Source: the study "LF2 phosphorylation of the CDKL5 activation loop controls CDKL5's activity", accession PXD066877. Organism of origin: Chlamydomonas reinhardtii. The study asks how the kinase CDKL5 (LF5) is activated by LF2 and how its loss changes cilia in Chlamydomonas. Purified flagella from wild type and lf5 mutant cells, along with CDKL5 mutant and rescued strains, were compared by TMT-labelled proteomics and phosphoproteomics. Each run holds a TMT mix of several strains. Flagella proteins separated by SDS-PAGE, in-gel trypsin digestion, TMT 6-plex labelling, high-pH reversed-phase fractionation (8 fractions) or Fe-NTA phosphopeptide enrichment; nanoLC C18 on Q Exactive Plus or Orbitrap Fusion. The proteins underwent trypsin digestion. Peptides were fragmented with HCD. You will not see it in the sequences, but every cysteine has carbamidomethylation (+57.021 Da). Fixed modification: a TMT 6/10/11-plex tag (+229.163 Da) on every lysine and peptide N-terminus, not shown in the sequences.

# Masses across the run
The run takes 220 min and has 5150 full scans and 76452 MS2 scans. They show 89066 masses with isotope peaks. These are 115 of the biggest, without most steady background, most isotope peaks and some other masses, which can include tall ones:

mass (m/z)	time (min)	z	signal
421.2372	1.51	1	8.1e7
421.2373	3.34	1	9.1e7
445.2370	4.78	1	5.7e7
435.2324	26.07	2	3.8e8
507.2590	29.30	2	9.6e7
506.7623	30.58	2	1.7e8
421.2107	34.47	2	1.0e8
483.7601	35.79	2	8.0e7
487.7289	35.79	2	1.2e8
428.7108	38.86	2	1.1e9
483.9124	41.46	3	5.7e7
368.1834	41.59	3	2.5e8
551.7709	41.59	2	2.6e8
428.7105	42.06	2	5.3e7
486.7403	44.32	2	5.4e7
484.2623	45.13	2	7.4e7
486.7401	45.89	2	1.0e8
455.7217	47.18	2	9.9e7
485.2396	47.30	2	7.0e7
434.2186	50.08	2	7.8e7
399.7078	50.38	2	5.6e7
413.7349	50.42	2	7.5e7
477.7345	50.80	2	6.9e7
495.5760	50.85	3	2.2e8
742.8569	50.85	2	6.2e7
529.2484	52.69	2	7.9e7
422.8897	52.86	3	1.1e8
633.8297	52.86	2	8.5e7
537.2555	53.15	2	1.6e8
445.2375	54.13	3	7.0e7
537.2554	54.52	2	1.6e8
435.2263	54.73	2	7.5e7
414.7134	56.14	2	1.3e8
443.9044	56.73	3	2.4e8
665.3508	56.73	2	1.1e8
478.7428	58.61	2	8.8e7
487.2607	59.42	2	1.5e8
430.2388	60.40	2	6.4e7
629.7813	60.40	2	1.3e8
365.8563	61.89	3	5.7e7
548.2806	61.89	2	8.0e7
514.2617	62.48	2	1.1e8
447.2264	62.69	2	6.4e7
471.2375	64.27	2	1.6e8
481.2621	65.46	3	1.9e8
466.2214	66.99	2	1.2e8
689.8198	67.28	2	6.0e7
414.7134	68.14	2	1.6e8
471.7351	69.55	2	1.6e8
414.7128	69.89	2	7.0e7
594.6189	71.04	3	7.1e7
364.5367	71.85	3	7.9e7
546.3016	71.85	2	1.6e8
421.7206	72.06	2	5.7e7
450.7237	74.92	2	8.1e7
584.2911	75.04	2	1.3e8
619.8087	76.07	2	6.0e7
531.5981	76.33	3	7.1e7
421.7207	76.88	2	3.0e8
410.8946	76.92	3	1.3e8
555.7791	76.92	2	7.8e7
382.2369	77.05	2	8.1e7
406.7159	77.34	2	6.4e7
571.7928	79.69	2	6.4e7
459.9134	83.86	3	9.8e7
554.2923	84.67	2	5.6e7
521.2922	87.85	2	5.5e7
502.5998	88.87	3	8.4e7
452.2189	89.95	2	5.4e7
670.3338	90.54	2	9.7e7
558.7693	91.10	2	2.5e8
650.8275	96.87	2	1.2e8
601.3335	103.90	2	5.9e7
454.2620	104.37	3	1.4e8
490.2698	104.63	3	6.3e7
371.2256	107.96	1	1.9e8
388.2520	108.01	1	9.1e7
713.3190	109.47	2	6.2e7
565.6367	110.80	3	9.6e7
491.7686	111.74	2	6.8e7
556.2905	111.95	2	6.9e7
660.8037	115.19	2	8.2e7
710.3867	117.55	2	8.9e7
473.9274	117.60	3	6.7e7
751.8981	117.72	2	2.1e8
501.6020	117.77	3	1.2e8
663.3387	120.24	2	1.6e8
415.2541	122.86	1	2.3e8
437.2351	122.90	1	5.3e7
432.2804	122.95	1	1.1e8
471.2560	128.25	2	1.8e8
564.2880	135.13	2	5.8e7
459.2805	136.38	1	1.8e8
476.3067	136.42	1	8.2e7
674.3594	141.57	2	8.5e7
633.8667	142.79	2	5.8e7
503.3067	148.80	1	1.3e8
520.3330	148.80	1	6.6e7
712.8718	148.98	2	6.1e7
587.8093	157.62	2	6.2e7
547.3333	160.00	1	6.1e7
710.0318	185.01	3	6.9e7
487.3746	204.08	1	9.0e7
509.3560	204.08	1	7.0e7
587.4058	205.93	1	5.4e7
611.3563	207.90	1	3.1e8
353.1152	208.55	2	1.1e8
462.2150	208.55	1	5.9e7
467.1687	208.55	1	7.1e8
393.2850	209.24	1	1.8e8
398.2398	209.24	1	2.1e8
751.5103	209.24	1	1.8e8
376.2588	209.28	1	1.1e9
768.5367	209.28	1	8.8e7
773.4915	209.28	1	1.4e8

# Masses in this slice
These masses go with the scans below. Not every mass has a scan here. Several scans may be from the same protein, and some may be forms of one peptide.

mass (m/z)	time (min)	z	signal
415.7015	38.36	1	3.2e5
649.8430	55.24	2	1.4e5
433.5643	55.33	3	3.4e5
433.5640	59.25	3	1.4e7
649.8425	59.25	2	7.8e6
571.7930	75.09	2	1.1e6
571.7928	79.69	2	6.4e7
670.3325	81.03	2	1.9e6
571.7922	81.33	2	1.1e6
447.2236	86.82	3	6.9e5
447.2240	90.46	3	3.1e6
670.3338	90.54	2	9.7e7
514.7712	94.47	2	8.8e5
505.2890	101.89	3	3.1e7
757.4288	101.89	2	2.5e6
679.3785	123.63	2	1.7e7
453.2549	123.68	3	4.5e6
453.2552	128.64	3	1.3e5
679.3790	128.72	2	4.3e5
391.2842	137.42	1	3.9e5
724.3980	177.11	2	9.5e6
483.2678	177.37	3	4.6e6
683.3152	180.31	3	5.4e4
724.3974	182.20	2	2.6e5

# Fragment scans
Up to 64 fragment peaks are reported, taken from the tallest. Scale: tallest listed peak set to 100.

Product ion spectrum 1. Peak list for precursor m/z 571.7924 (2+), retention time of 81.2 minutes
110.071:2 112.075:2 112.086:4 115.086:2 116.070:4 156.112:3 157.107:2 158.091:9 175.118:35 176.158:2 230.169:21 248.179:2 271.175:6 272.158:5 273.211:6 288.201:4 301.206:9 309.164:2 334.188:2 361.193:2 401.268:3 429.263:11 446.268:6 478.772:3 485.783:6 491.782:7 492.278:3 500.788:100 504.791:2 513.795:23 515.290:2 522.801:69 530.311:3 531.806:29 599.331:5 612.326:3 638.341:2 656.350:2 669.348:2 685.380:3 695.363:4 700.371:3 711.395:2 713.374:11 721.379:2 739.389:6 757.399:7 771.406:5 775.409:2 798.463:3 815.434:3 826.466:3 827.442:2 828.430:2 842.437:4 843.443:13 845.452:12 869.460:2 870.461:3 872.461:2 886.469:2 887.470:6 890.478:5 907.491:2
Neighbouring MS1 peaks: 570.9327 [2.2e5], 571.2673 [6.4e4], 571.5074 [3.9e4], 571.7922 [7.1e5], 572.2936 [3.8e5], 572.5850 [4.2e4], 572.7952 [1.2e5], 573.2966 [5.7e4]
Peak assignments:
  175.12 y1 +R
  288.20 y2 +L
  446.27 y4 +GT
  301.21 b1 +A
  429.26 b2 +Q
  530.31 b3 +T
  157.11 y1-18
  158.09 y1-17
  271.18 y2-17
  515.29 y5-98
  599.33 b4-98
  656.35 b5-98
  757.40 b6-98
  273.21 a1
  401.27 a2
  522.80 prec-98^2
  272.16 GTL internal
  112.09 Imm-R-17
  230.17 tag ion
Interpretation: AQTS[+79.9663]GTLR 95%

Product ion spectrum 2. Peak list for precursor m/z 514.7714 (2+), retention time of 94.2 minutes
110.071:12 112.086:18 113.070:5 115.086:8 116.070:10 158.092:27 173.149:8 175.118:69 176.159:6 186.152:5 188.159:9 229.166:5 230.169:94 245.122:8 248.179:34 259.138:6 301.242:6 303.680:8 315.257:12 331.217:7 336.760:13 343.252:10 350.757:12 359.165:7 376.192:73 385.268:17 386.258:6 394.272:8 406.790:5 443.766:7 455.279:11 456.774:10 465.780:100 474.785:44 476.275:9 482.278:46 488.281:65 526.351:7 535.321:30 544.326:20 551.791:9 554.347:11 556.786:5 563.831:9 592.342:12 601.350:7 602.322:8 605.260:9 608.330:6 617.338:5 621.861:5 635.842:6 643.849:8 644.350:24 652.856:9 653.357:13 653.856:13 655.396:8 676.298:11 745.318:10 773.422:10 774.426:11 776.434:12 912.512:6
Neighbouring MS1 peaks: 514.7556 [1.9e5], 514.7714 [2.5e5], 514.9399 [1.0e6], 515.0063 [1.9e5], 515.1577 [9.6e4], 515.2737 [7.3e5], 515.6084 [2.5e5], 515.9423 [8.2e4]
Peak assignments:
  175.12 y1 +R
  476.28 y4 +VTT
  386.26 b2 +VG
  158.09 y1-17
  259.14 y2-17
  602.32 y6-98
  455.28 b3-98
  554.35 b4-98
  655.40 b5-98
  301.24 a1
  465.78 prec-98^2
  112.09 Imm-R-17
  230.17 tag ion
Interpretation: VGS[+79.9663]VTTR 95%

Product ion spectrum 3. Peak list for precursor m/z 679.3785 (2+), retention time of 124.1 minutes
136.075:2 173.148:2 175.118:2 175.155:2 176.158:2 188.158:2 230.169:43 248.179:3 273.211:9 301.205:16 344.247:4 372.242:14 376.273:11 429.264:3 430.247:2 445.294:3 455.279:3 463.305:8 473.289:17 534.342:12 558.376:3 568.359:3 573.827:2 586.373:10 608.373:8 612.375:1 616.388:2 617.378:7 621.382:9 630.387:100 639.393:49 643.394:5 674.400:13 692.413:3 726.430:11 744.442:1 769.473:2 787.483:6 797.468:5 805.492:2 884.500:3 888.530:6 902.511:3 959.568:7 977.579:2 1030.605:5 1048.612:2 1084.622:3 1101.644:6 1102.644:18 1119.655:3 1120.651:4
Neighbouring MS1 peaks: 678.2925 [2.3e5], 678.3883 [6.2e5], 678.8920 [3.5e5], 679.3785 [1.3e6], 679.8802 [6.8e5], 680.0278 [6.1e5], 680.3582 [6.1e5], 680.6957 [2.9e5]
Peak assignments:
  376.27 y1 +K
  463.31 y2 +S
  534.34 y3 +A
  301.21 b1 +A
  372.24 b2 +A
  473.29 b3 +T
  586.37 b4 +L
  643.39 b5 +G
  617.38 y4-98
  674.40 y5-98
  787.48 y6-98
  888.53 y7-98
  959.57 y8-98
  455.28 b3-18
  568.36 b4-18
  726.43 b6-98
  797.47 b7-98
  884.50 b8-98
  273.21 a1
  344.25 a2
  445.29 a3
  558.38 a4
  630.39 prec-98^2
  230.17 tag ion
Interpretation: AATLGT[+79.9663]ASK 98%

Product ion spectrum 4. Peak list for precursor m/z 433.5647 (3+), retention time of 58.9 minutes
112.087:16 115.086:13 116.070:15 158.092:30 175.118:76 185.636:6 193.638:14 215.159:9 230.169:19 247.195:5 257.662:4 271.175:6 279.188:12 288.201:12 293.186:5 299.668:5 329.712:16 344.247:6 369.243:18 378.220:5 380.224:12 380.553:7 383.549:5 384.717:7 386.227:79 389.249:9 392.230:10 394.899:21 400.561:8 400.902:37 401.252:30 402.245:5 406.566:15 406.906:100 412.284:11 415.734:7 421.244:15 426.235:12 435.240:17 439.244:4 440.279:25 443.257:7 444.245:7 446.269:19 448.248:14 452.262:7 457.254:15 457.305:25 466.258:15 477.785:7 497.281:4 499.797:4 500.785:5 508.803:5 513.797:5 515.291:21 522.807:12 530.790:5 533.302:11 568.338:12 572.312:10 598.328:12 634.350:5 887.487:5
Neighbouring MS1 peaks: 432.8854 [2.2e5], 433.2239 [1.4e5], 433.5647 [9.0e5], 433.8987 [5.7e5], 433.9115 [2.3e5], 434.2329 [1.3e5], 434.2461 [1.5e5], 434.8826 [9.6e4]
Against scan 1, this peptide measures about 156.10 Da heavier. The peaks in common include that scan's y1, y2 and y4. Moved by the same mass: that scan's b1 to 457.31 (b2 here).
Peak assignments:
  175.12 y1 +R
  288.20 y2 +L
  389.25 y3 +T
  446.27 y4 +G
  193.64 b1^2 +R
  457.31 b2 +A
  293.19 b3^2 +Q
  158.09 y1-17
  271.18 y2-17
  515.29 y5-98
  440.28 b2-17
  568.34 b3-17
  378.22 b5-98^2
  457.25 b7-98^2
  513.80 b8-98^2
  400.90 prec-98^3
  112.09 Imm-R-17
  230.17 tag ion
Interpretation: RAQTS[+79.9663]GTLR 60%; else RAQT[+79.9663]SGTLR 40%
These differ only in where the modification sits.

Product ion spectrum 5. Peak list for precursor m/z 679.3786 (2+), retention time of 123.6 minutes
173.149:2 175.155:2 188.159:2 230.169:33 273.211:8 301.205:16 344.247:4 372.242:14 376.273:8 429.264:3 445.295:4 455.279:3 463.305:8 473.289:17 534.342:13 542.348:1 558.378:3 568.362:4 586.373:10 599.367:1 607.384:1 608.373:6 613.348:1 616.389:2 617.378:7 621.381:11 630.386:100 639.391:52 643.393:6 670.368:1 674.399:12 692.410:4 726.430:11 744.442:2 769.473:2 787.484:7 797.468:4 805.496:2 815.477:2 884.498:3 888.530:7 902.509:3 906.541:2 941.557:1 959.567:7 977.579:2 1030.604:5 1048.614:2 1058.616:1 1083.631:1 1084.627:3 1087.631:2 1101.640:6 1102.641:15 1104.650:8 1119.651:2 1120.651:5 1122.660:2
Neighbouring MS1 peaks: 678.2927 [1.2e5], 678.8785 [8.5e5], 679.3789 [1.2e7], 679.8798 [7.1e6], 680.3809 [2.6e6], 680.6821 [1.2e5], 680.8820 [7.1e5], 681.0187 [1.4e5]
The same precursor as scan 3. Recurring here: that scan's b1, b2, b3, b4, b5, y1, y2 and y3.
Peak assignments:
  376.27 y1 +K
  463.31 y2 +S
  534.34 y3 +A
  301.21 b1 +A
  372.24 b2 +A
  473.29 b3 +T
  586.37 b4 +L
  643.39 b5 +G
  617.38 y4-98
  674.40 y5-98
  787.48 y6-98
  888.53 y7-98
  959.57 y8-98
  455.28 b3-18
  568.36 b4-18
  726.43 b6-98
  797.47 b7-98
  884.50 b8-98
  273.21 a1
  344.25 a2
  445.30 a3
  558.38 a4
  630.39 prec-98^2
  670.37 prec-18^2
  230.17 tag ion
Interpretation: AATLGT[+79.9663]ASK 90%; else AATLGTAS[+79.9663]K 10%
These differ only in where the modification sits.

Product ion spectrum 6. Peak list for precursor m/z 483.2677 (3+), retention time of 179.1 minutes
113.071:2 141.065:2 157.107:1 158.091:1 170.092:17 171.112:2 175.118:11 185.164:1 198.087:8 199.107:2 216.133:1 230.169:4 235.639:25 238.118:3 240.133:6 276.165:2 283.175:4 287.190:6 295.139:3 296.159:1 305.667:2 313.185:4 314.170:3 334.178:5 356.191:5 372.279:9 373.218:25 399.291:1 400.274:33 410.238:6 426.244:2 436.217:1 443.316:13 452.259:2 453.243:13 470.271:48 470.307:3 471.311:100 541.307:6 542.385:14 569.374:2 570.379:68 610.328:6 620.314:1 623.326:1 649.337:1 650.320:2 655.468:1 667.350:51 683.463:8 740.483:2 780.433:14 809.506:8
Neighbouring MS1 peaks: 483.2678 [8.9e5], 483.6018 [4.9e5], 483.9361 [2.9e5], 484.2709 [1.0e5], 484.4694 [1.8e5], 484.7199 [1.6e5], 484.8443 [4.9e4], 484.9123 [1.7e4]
Peak assignments:
  175.12 y1 +R
  276.17 y2 +T
  373.22 y3 +P
  470.27 y4 +P
  235.64 y4^2
  541.31 y5 +A
  287.19 b1 +G
  400.27 b2 +L
  471.31 b3 +A
  570.38 b4 +V
  683.46 b5 +L
  740.48 b6 +G
  157.11 y1-18
  158.09 y1-17
  356.19 y3-17
  452.26 y4-18
  453.24 y4-17
  610.33 y6-98
  305.67 y6-98^2
  667.35 y7-98
  334.18 y7-98^2
  780.43 y8-98
  809.51 b7-98
  372.28 a2
  443.32 a3
  542.39 a4
  655.47 a5
  171.11 AV internal
  199.11 PT internal
  296.16 PPT internal
  230.17 tag ion
Interpretation: GLAVLGS[+79.9663]APPTR 99%

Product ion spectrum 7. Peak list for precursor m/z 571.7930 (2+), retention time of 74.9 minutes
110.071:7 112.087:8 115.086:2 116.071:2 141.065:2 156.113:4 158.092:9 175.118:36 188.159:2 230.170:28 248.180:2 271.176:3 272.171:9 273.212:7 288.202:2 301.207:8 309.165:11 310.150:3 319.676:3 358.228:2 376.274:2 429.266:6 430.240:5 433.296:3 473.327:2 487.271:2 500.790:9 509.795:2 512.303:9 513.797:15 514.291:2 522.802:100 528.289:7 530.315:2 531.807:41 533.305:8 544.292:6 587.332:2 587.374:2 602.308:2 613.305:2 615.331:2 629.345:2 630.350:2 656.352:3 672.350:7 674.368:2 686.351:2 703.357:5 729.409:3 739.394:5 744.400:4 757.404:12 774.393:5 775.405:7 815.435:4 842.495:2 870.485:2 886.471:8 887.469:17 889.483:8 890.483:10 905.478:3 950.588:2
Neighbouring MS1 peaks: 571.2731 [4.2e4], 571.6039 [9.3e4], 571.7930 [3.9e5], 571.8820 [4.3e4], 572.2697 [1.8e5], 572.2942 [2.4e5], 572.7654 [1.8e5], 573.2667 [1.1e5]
Same precursor as scan 1, but 6 min earlier. A modification may sit on another residue here, which would move the fragments between the two sites. Shared peaks include that scan's b1, b2, y1 and y2.
Peak assignments:
  175.12 y1 +R
  288.20 y2 +L
  533.31 y5 +SGT
  301.21 b1 +A
  429.27 b2 +Q
  158.09 y1-17
  271.18 y2-17
  744.40 y7-98
  512.30 b3-98
  656.35 b5-98
  757.40 b6-98
  870.49 b7-98
  273.21 a1
  522.80 prec-98^2
  112.09 Imm-R-17
  230.17 tag ion
Interpretation: AQT[+79.9663]SGTLR 70%; else AQTSGT[+79.9663]LR 15%; else AQTS[+79.9663]GTLR 10%
These differ only in where the modification sits.

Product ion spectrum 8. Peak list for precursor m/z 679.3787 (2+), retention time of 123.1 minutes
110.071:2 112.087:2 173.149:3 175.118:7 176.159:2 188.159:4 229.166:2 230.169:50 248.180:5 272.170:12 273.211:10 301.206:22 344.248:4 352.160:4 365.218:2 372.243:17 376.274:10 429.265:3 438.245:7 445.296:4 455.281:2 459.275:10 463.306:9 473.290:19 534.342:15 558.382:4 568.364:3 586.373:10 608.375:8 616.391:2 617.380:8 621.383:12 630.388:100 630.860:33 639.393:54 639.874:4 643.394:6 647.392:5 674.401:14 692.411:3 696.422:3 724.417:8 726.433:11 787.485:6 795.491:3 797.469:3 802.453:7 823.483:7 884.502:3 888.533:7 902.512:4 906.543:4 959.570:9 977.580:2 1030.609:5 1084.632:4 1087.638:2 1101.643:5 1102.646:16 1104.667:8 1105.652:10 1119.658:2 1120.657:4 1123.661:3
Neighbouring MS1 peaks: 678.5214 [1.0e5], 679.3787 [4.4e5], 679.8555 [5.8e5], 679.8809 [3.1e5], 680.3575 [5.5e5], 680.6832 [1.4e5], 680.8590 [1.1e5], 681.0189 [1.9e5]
The same precursor as scan 5. The peaks in common include that scan's b1, b2, b3, b4, b5, y1, y2 and y3.
Peak assignments:
  376.27 y1 +K
  463.31 y2 +S
  534.34 y3 +A
  301.21 b1 +A
  372.24 b2 +A
  473.29 b3 +T
  586.37 b4 +L
  643.39 b5 +G
  617.38 y4-98
  674.40 y5-98
  787.49 y6-98
  888.53 y7-98
  959.57 y8-98
  455.28 b3-18
  568.36 b4-18
  726.43 b6-98
  797.47 b7-98
  884.50 b8-98
  273.21 a1
  344.25 a2
  445.30 a3
  558.38 a4
  630.39 prec-98^2
  230.17 tag ion
Interpretation: AATLGT[+79.9663]ASK 99%

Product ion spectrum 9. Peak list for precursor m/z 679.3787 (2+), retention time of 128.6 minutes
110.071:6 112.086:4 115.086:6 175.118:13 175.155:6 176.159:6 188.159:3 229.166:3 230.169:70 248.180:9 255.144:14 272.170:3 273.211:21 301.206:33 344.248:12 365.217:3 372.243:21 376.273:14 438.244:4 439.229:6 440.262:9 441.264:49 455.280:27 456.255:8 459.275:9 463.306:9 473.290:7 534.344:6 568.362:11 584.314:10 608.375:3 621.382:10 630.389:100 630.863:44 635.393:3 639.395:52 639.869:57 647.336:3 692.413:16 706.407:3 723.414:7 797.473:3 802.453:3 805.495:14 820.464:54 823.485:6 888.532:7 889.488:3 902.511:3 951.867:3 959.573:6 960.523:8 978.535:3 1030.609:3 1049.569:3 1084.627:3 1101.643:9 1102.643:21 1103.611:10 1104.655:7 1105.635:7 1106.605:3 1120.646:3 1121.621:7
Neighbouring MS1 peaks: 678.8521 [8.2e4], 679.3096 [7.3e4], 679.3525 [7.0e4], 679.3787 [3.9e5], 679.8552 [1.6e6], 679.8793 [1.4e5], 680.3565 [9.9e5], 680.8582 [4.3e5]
Same precursor as scan 8, but 6 min later. A modification may sit on another residue here, which would move the fragments between the two sites. Recurring here: that scan's b1, b2, y1, y2 and y3.
Peak assignments:
  376.27 y1 +K
  463.31 y2 +S
  534.34 y3 +A
  635.39 y4 +T
  692.41 y5 +G
  805.50 y6 +L
  301.21 b1 +A
  372.24 b2 +A
  888.53 y7-98
  959.57 y8-98
  455.28 b3-98
  568.36 b4-98
  797.47 b7-98
  273.21 a1
  344.25 a2
  630.39 prec-98^2
  230.17 tag ion
Interpretation: AAT[+79.9663]LGTASK 99%

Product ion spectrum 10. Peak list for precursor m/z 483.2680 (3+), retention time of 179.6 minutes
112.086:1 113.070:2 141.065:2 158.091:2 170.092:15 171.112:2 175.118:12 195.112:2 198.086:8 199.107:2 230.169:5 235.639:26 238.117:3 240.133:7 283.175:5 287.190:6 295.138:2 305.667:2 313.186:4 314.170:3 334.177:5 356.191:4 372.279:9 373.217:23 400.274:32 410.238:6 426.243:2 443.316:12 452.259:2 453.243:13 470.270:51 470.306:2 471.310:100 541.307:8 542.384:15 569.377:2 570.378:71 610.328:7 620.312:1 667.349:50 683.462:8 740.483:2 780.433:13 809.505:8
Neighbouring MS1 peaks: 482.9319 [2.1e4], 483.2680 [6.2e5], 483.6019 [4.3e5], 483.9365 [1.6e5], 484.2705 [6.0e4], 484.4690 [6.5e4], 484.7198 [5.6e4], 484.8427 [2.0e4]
The same precursor as scan 6. Shared peaks include that scan's b4, b5, b6, y1, y3, y4, y4^2 and y5.
Peak assignments:
  175.12 y1 +R
  373.22 y3 +PT
  470.27 y4 +P
  235.64 y4^2
  541.31 y5 +A
  287.19 b1 +G
  400.27 b2 +L
  471.31 b3 +A
  570.38 b4 +V
  683.46 b5 +L
  740.48 b6 +G
  158.09 y1-17
  356.19 y3-17
  452.26 y4-18
  453.24 y4-17
  610.33 y6-98
  305.67 y6-98^2
  667.35 y7-98
  334.18 y7-98^2
  780.43 y8-98
  809.51 b7-98
  372.28 a2
  443.32 a3
  542.38 a4
  171.11 AV internal
  195.11 PP internal
  199.11 PT internal
  112.09 Imm-R-17
  230.17 tag ion
Interpretation: GLAVLGS[+79.9663]APPTR 99%

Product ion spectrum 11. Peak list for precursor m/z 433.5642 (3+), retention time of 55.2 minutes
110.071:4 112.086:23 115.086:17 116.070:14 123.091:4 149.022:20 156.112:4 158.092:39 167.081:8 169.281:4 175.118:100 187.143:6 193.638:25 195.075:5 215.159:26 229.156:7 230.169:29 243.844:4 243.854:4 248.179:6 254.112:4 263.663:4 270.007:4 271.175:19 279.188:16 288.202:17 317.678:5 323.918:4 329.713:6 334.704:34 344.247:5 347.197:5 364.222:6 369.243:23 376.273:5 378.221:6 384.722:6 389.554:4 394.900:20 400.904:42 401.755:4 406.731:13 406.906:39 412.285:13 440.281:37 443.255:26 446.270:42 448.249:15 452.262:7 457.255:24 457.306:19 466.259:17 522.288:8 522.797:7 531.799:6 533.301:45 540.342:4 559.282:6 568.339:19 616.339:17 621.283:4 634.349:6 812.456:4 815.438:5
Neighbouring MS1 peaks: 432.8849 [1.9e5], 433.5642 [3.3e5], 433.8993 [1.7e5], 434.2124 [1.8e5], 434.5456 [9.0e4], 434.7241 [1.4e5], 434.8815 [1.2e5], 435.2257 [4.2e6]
Compared with scan 1, the neutral mass is about 156.10 Da heavier. Shared peaks include that scan's y1, y2 and y4. Moved by the same mass: that scan's b1 to 457.31 (b2 here).
Peak assignments:
  175.12 y1 +R
  288.20 y2 +L
  446.27 y4 +GT
  533.30 y5 +S
  193.64 b1^2 +R
  457.31 b2 +A
  229.16 b2^2
  158.09 y1-17
  271.18 y2-17
  616.34 y6-98
  815.44 y8-98
  440.28 b2-17
  568.34 b3-17
  334.70 b4-98^2
  378.22 b5-98^2
  812.46 b6-98
  406.73 b6-98^2
  457.26 b7-98^2
  400.90 prec-98^3
  112.09 Imm-R-17
  230.17 tag ion
Interpretation: RAQT[+79.9663]SGTLR 99%

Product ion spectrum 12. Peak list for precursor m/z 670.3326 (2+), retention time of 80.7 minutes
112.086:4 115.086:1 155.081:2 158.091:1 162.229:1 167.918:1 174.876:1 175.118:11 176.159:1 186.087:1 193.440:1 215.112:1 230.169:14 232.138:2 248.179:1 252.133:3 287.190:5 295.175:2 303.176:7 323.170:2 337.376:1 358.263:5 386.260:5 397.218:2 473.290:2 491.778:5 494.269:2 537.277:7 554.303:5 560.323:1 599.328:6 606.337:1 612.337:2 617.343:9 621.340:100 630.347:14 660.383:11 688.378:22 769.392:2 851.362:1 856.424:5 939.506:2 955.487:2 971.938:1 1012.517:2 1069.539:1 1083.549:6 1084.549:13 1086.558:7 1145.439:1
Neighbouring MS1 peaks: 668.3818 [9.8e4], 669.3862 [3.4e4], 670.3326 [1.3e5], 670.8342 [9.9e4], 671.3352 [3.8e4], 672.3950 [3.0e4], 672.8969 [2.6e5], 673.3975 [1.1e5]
Peak assignments:
  175.12 y1 +R
  232.14 y2 +G
  303.18 y3 +A
  287.19 b1 +G
  386.26 b2 +V
  473.29 b3 +S
  560.32 b4 +S
  617.34 b5 +G
  688.38 b6 +A
  158.09 y1-17
  215.11 y2-17
  554.30 y6-98
  769.39 y9-98
  856.42 y10-98
  955.49 y11-98
  599.33 b5-18
  939.51 b9-98
  358.26 a2
  660.38 a6
  621.34 prec-98^2
  112.09 Imm-R-17
  230.17 tag ion
Interpretation: GVSSGAPAT[+79.9663]AGR 99%

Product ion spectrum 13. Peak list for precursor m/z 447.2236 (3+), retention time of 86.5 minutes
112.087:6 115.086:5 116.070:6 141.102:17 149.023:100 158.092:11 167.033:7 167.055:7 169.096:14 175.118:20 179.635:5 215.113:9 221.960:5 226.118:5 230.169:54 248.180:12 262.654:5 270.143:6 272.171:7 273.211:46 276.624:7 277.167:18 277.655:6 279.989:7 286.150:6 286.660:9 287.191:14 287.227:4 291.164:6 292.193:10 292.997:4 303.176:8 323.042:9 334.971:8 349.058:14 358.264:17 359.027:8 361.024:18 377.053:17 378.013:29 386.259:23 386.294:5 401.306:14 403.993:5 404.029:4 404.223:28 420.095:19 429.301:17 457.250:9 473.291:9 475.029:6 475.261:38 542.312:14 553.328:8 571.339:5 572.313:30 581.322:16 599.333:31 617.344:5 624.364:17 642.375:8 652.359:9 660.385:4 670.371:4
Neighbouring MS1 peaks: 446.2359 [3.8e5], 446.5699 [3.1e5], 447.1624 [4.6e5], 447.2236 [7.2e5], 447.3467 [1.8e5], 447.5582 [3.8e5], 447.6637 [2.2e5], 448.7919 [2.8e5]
Same neutral mass as scan 12, in a different charge state, but 6 min later. A modification may sit on another residue here, which would move the fragments between the two sites. Shared peaks include that scan's b1, b2, b3, y1 and y3.
Peak assignments:
  175.12 y1 +R
  303.18 y3 +AG
  404.22 y4 +T
  475.26 y5 +A
  572.31 y6 +P
  286.66 y6^2
  287.19 b1 +G
  386.26 b2 +V
  473.29 b3 +S
  158.09 y1-17
  215.11 y2-17
  286.15 y3-17
  457.25 y5-18
  277.66 y6-18^2
  542.31 b4-98
  599.33 b5-98
  670.37 b6-98
  358.26 a2
  226.12 GAP internal
  270.14 PAT internal
  112.09 Imm-R-17
  230.17 tag ion
Interpretation: GVSS[+79.9663]GAPATAGR 95%

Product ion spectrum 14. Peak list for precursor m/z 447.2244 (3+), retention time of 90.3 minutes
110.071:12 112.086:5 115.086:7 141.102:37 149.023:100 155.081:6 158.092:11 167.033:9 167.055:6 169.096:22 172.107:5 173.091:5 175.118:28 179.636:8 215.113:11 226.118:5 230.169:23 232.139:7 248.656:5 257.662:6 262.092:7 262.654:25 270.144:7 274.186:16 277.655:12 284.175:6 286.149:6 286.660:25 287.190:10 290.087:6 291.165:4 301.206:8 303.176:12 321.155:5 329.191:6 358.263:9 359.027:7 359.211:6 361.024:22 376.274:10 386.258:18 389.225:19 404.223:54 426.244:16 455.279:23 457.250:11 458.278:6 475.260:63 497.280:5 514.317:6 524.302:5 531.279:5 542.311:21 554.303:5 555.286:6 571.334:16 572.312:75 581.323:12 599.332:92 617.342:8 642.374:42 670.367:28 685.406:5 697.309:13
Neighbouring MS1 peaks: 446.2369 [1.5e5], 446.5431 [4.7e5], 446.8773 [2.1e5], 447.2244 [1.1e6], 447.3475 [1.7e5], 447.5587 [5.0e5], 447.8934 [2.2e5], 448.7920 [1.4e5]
Same neutral mass as scan 12, at another charge, but 10 min later. A modification may sit on another residue here, which would move the fragments between the two sites. Recurring here: that scan's b1, b2, y1, y2 and y3.
Peak assignments:
  175.12 y1 +R
  232.14 y2 +G
  303.18 y3 +A
  404.22 y4 +T
  475.26 y5 +A
  572.31 y6 +P
  286.66 y6^2
  287.19 b1 +G
  386.26 b2 +V
  697.31 b5 +S[+79.9663]SG
  158.09 y1-17
  215.11 y2-17
  286.15 y3-17
  457.25 y5-18
  554.30 y6-18
  555.29 y6-17
  277.66 y6-18^2
  455.28 b3-98
  542.31 b4-98
  599.33 b5-98
  670.37 b6-98
  358.26 a2
  141.10 AP-28 internal
  155.08 AT-18 internal
  169.10 AP internal
  173.09 AT internal
  226.12 GAP internal
  270.14 PAT internal
  112.09 Imm-R-17
  230.17 tag ion
Interpretation: GVS[+79.9663]SGAPATAGR 85%; else GVSS[+79.9663]GAPATAGR 10%
These differ only in where the modification sits.

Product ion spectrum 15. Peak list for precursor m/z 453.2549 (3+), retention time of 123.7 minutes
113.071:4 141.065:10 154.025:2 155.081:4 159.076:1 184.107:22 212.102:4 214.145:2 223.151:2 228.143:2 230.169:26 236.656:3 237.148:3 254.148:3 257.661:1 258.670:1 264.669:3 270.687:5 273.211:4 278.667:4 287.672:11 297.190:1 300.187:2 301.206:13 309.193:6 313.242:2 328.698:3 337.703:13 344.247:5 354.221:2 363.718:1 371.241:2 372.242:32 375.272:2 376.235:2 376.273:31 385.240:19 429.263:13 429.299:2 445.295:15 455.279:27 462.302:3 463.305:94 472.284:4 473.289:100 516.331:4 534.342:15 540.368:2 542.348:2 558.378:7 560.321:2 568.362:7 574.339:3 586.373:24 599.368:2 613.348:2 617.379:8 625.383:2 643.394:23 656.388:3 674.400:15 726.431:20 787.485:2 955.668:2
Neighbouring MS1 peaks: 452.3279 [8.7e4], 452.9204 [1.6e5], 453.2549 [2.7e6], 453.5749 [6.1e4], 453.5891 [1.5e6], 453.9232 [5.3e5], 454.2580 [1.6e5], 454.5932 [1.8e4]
Same neutral mass as scan 8, at another charge. The peaks in common include that scan's b1, b2, b3, b4, b5, y1, y2 and y3.
Peak assignments:
  376.27 y1 +K
  463.31 y2 +S
  534.34 y3 +A
  301.21 b1 +A
  372.24 b2 +A
  473.29 b3 +T
  586.37 b4 +L
  643.39 b5 +G
  223.15 y2-18^2
  516.33 y3-18
  258.67 y3-18^2
  617.38 y4-98
  309.19 y4-98^2
  674.40 y5-98
  337.70 y5-98^2
  787.49 y6-98
  455.28 b3-18
  568.36 b4-18
  625.38 b5-18
  726.43 b6-98
  273.21 a1
  344.25 a2
  445.30 a3
  558.38 a4
  141.07 AS-18 internal
  159.08 AS internal
  230.17 tag ion
Interpretation: AATLGT[+79.9663]ASK 95%; else AATLGTAS[+79.9663]K 5%
These differ only in where the modification sits.

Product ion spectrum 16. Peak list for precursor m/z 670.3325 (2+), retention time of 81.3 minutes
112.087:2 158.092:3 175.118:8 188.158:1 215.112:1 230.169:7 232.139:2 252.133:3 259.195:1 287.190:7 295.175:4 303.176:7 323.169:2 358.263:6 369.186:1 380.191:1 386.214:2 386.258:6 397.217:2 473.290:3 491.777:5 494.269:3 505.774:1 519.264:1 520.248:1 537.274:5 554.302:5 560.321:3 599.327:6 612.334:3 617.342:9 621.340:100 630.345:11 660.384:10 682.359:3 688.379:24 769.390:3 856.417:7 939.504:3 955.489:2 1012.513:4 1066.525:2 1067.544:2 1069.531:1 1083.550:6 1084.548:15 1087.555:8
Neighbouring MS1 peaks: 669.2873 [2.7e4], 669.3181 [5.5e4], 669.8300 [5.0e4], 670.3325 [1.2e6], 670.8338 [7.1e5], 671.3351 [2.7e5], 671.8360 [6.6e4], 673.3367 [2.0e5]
Same precursor as scan 12. Recurring here: that scan's b2, b3, b4, b5, b6, y1, y2 and y3.
Peak assignments:
  175.12 y1 +R
  232.14 y2 +G
  303.18 y3 +A
  287.19 b1 +G
  386.26 b2 +V
  473.29 b3 +S
  560.32 b4 +S
  617.34 b5 +G
  688.38 b6 +A
  158.09 y1-17
  215.11 y2-17
  386.21 y4-98
  554.30 y6-98
  682.36 y8-98
  769.39 y9-98
  856.42 y10-98
  955.49 y11-98
  599.33 b5-18
  939.50 b9-98
  259.20 a1
  358.26 a2
  660.38 a6
  621.34 prec-98^2
  112.09 Imm-R-17
  230.17 tag ion
Interpretation: GVSSGAPAT[+79.9663]AGR 99%

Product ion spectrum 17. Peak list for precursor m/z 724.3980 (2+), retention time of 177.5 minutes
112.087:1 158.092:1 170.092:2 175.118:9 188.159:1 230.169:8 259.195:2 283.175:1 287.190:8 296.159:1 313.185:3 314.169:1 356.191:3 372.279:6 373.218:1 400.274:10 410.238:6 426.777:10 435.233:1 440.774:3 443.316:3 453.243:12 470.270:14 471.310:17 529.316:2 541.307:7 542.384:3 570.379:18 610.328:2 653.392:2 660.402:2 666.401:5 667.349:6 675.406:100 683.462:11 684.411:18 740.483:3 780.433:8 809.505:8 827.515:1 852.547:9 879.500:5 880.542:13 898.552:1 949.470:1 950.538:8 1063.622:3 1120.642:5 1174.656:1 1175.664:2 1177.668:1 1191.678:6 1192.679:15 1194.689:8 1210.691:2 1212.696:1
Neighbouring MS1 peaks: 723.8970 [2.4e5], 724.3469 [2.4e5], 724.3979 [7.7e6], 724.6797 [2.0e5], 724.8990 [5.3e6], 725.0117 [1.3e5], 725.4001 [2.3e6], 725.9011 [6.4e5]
Same neutral mass as scan 6, in a different charge state, but 2 min earlier. Recurring here: that scan's b3, b4, b5, b6, y1, y3, y4 and y5.
Peak assignments:
  175.12 y1 +R
  373.22 y3 +PT
  470.27 y4 +P
  541.31 y5 +A
  287.19 b1 +G
  400.27 b2 +L
  471.31 b3 +A
  570.38 b4 +V
  683.46 b5 +L
  740.48 b6 +G
  158.09 y1-17
  356.19 y3-17
  453.24 y4-17
  610.33 y6-98
  667.35 y7-98
  780.43 y8-98
  879.50 y9-98
  950.54 y10-98
  1063.62 y11-98
  809.51 b7-98
  880.54 b8-98
  259.20 a1
  372.28 a2
  443.32 a3
  542.38 a4
  675.41 prec-98^2
  296.16 PPT internal
  112.09 Imm-R-17
  230.17 tag ion
Interpretation: GLAVLGS[+79.9663]APPTR 99%

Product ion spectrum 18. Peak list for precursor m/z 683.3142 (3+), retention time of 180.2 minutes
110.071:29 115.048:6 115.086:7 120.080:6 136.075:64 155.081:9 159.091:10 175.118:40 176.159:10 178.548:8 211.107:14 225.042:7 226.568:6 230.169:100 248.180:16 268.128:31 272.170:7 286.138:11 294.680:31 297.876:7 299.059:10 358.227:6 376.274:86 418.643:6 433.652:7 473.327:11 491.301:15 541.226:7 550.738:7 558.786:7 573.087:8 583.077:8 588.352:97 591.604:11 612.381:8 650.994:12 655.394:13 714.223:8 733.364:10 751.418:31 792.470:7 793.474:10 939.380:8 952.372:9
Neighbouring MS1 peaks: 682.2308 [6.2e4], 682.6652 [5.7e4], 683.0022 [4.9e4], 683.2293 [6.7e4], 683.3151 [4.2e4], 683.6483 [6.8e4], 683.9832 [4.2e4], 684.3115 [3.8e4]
Peak assignments: no ion series assigned
Interpretation: no confident match

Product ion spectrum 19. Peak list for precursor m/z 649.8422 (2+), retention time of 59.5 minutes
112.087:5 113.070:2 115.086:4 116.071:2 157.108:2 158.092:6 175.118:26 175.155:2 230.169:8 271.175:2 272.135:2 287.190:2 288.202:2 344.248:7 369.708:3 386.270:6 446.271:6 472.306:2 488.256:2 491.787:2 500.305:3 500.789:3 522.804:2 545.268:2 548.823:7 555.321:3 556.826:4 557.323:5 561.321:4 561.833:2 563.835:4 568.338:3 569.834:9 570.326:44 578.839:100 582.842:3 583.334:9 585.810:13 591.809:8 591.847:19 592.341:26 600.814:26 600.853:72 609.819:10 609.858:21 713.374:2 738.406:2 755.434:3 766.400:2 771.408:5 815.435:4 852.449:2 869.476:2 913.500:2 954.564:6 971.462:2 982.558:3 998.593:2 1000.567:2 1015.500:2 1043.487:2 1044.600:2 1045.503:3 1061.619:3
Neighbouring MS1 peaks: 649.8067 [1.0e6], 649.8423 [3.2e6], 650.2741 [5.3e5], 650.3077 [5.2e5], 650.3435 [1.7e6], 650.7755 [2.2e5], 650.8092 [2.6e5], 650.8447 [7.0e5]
Same neutral mass as scan 11, in a different charge state, but 4 min later. A modification may sit on another residue here, which would move the fragments between the two sites. Recurring here: that scan's y1, y2 and y4.
Peak assignments:
  175.12 y1 +R
  288.20 y2 +L
  446.27 y4 +GT
  386.27 b1 +R
  157.11 y1-18
  158.09 y1-17
  271.18 y2-17
  815.44 y8-98
  568.34 b3-17
  755.43 b5-98
  913.50 b7-98
  600.85 prec-98^2
  112.09 Imm-R-17
  230.17 tag ion
Interpretation: RAQTS[+79.9663]GTLR 70%; else RAQT[+79.9663]SGTLR 25%
These differ only in where the modification sits.

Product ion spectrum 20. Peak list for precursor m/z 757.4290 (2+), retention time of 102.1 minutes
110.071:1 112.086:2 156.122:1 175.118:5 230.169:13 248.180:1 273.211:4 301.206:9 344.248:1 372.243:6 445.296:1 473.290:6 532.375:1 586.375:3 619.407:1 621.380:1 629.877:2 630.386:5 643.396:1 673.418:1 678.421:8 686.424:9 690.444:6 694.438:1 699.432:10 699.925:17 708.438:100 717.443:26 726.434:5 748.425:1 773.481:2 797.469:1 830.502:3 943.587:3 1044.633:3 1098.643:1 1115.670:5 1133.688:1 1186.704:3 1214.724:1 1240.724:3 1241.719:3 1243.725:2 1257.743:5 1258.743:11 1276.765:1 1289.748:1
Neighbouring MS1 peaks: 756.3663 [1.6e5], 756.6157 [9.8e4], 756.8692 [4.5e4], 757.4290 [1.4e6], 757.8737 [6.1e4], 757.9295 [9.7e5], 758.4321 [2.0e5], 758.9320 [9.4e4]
Compared with scan 15, the neutral mass is about 156.10 Da heavier. Shared peaks include scan 15's b1, b2, b3, b4 and b5. Moved by the same mass: scan 15's y1 to 532.38 (y2 here), y2 to 619.41 (y3 here), y3 to 690.44 (y4 here).
Peak assignments:
  175.12 y1 +R
  532.38 y2 +K
  619.41 y3 +S
  690.44 y4 +A
  301.21 b1 +A
  372.24 b2 +A
  473.29 b3 +T
  586.38 b4 +L
  643.40 b5 +G
  673.42 y4-17
  773.48 y5-98
  830.50 y6-98
  943.59 y7-98
  1044.63 y8-98
  1115.67 y9-98
  726.43 b6-98
  797.47 b7-98
  621.38 b9-98^2
  273.21 a1
  344.25 a2
  445.30 a3
  708.44 prec-98^2
  748.43 prec-18^2
  112.09 Imm-R-17
  230.17 tag ion
Interpretation: AATLGT[+79.9663]ASKR 99%

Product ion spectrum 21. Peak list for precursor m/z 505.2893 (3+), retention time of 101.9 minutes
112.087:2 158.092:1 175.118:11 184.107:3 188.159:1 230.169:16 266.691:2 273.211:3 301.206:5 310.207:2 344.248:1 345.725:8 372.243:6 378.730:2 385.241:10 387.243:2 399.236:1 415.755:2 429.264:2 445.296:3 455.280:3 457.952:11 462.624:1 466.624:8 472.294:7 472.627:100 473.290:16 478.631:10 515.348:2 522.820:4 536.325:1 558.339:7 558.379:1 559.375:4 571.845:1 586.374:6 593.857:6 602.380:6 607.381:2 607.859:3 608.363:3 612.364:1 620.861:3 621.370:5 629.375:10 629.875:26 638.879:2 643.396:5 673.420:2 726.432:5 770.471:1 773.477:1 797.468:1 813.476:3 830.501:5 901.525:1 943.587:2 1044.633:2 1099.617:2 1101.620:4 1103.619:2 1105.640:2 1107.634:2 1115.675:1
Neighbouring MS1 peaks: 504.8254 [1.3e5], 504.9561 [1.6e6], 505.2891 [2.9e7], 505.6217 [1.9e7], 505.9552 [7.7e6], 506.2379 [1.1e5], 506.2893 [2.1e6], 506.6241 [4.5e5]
Same neutral mass as scan 20, at another charge and at about the same time. Recurring here: that scan's b1, b2, b3, b4, b5 and y1.
Peak assignments:
  175.12 y1 +R
  266.69 y2^2 +K
  310.21 y3^2 +S
  345.73 y4^2 +A
  301.21 b1 +A
  372.24 b2 +A
  473.29 b3 +T
  586.37 b4 +L
  643.40 b5 +G
  158.09 y1-17
  515.35 y2-17
  602.38 y3-17
  673.42 y4-17
  773.48 y5-98
  387.24 y5-98^2
  830.50 y6-98
  415.76 y6-98^2
  943.59 y7-98
  472.29 y7-98^2
  1044.63 y8-98
  522.82 y8-98^2
  1115.68 y9-98
  558.34 y9-98^2
  455.28 b3-18
  726.43 b6-98
  797.47 b7-98
  273.21 a1
  344.25 a2
  445.30 a3
  558.38 a4
  472.63 prec-98^3
  112.09 Imm-R-17
  230.17 tag ion
Interpretation: AATLGT[+79.9663]ASKR 99%

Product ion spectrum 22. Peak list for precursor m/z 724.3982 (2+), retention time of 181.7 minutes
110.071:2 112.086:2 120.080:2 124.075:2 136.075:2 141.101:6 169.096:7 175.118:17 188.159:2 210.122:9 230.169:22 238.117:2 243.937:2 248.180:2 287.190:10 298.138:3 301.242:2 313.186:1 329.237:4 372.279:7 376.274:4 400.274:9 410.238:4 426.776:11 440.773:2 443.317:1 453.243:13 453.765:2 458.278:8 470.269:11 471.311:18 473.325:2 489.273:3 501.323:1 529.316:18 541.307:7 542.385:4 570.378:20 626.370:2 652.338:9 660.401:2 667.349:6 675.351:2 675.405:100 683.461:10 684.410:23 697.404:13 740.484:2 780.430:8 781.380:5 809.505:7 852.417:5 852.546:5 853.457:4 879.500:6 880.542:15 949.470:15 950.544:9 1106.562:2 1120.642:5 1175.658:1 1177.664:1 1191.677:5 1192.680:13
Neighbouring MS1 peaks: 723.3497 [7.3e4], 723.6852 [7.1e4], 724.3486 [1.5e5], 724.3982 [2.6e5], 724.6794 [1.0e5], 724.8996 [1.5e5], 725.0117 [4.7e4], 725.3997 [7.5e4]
Same neutral mass as scan 10, in a different charge state, but 2 min later. The peaks in common include scan 10's b2, b3, b4, b5, b6, y1, y4 and y5.
Peak assignments:
  175.12 y1 +R
  470.27 y4 +PPT
  541.31 y5 +A
  287.19 b1 +G
  400.27 b2 +L
  471.31 b3 +A
  570.38 b4 +V
  683.46 b5 +L
  740.48 b6 +G
  453.24 y4-17
  667.35 y7-98
  780.43 y8-98
  879.50 y9-98
  950.54 y10-98
  809.51 b7-98
  880.54 b8-98
  372.28 a2
  443.32 a3
  542.39 a4
  675.41 prec-98^2
  141.10 AP-28 internal
  169.10 AP internal
  112.09 Imm-R-17
  230.17 tag ion
Interpretation: GLAVLGS[+79.9663]APPTR 99%

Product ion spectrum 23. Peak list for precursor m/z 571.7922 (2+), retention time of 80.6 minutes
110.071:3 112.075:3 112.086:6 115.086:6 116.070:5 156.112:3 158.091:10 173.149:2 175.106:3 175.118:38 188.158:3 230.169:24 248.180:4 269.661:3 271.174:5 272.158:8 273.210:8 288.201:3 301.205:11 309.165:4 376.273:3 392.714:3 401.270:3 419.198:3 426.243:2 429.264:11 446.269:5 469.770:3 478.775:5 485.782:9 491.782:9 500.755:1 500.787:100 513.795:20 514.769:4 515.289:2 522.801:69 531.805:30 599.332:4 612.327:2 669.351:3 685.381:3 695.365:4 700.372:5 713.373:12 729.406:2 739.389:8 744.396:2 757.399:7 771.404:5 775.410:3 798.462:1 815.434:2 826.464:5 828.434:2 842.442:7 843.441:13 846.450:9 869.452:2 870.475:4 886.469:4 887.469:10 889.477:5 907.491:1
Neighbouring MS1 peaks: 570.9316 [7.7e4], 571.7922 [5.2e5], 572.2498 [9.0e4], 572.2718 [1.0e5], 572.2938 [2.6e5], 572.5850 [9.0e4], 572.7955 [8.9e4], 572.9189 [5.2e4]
The same precursor as scan 1. Recurring here: scan 1's b1, b2, y1, y2 and y4.
Peak assignments:
  175.12 y1 +R
  288.20 y2 +L
  446.27 y4 +GT
  301.21 b1 +A
  429.26 b2 +Q
  158.09 y1-17
  271.17 y2-17
  515.29 y5-98
  744.40 y7-98
  599.33 b4-98
  757.40 b6-98
  870.48 b7-98
  273.21 a1
  401.27 a2
  522.80 prec-98^2
  272.16 GTL internal
  112.09 Imm-R-17
  230.17 tag ion
Interpretation: AQTS[+79.9663]GTLR 85%; else AQT[+79.9663]SGTLR 15%
These differ only in where the modification sits.

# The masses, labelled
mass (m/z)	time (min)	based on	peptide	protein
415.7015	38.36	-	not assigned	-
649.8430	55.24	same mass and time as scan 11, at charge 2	RAQT[+79.9663]SGTLR	Trichohyalin-plectin-homology domain-containing protein (A0A2K3DZY8)
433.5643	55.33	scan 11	RAQT[+79.9663]SGTLR	Trichohyalin-plectin-homology domain-containing protein (A0A2K3DZY8)
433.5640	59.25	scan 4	RAQTS[+79.9663]GTLR (site uncertain)	Trichohyalin-plectin-homology domain-containing protein (A0A2K3DZY8)
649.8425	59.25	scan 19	RAQTS[+79.9663]GTLR (site uncertain)	Trichohyalin-plectin-homology domain-containing protein (A0A2K3DZY8)
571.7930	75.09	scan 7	AQT[+79.9663]SGTLR (site uncertain)	Trichohyalin-plectin-homology domain-containing protein (A0A2K3DZY8)
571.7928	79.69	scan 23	AQTS[+79.9663]GTLR (site uncertain)	Trichohyalin-plectin-homology domain-containing protein (A0A2K3DZY8)
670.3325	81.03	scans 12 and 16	GVSSGAPAT[+79.9663]AGR	Trichohyalin-plectin-homology domain-containing protein (A0A2K3DZY8)
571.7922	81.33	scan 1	AQTS[+79.9663]GTLR	Trichohyalin-plectin-homology domain-containing protein (A0A2K3DZY8)
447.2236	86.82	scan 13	GVSS[+79.9663]GAPATAGR	Trichohyalin-plectin-homology domain-containing protein (A0A2K3DZY8)
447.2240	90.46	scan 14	GVS[+79.9663]SGAPATAGR (site uncertain)	Trichohyalin-plectin-homology domain-containing protein (A0A2K3DZY8)
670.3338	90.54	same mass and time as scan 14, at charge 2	GVS[+79.9663]SGAPATAGR (site uncertain)	Trichohyalin-plectin-homology domain-containing protein (A0A2K3DZY8)
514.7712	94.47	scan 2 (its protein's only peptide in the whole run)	VGS[+79.9663]VTTR	Uncharacterized protein (A0A2K3DR00) (rests on one peptide)
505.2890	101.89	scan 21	AATLGT[+79.9663]ASKR	Trichohyalin-plectin-homology domain-containing protein (A0A2K3DZY8)
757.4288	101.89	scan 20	AATLGT[+79.9663]ASKR	Trichohyalin-plectin-homology domain-containing protein (A0A2K3DZY8)
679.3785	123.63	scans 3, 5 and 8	AATLGT[+79.9663]ASK	Trichohyalin-plectin-homology domain-containing protein (A0A2K3DZY8)
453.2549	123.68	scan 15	AATLGT[+79.9663]ASK (site uncertain)	Trichohyalin-plectin-homology domain-containing protein (A0A2K3DZY8)
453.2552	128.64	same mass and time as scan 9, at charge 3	AAT[+79.9663]LGTASK	Trichohyalin-plectin-homology domain-containing protein (A0A2K3DZY8)
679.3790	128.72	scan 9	AAT[+79.9663]LGTASK	Trichohyalin-plectin-homology domain-containing protein (A0A2K3DZY8)
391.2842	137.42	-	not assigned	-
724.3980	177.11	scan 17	GLAVLGS[+79.9663]APPTR	Trichohyalin-plectin-homology domain-containing protein (A0A2K3DZY8)
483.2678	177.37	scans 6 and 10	GLAVLGS[+79.9663]APPTR	Trichohyalin-plectin-homology domain-containing protein (A0A2K3DZY8)
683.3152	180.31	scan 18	not assigned	-
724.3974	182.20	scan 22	GLAVLGS[+79.9663]APPTR	Trichohyalin-plectin-homology domain-containing protein (A0A2K3DZY8)

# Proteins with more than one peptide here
- Scans 1, 3, 4, 5, 6, 7, 8, 9, 10, 11, 12, 13, 14, 15, 16, 17, 19, 20, 21, 22 and 23: 6 peptides of Trichohyalin-plectin-homology domain-containing protein (CHLRE_02g073500v5, A0A2K3DZY8). These scans cover residues 10-51 of its 502 residues.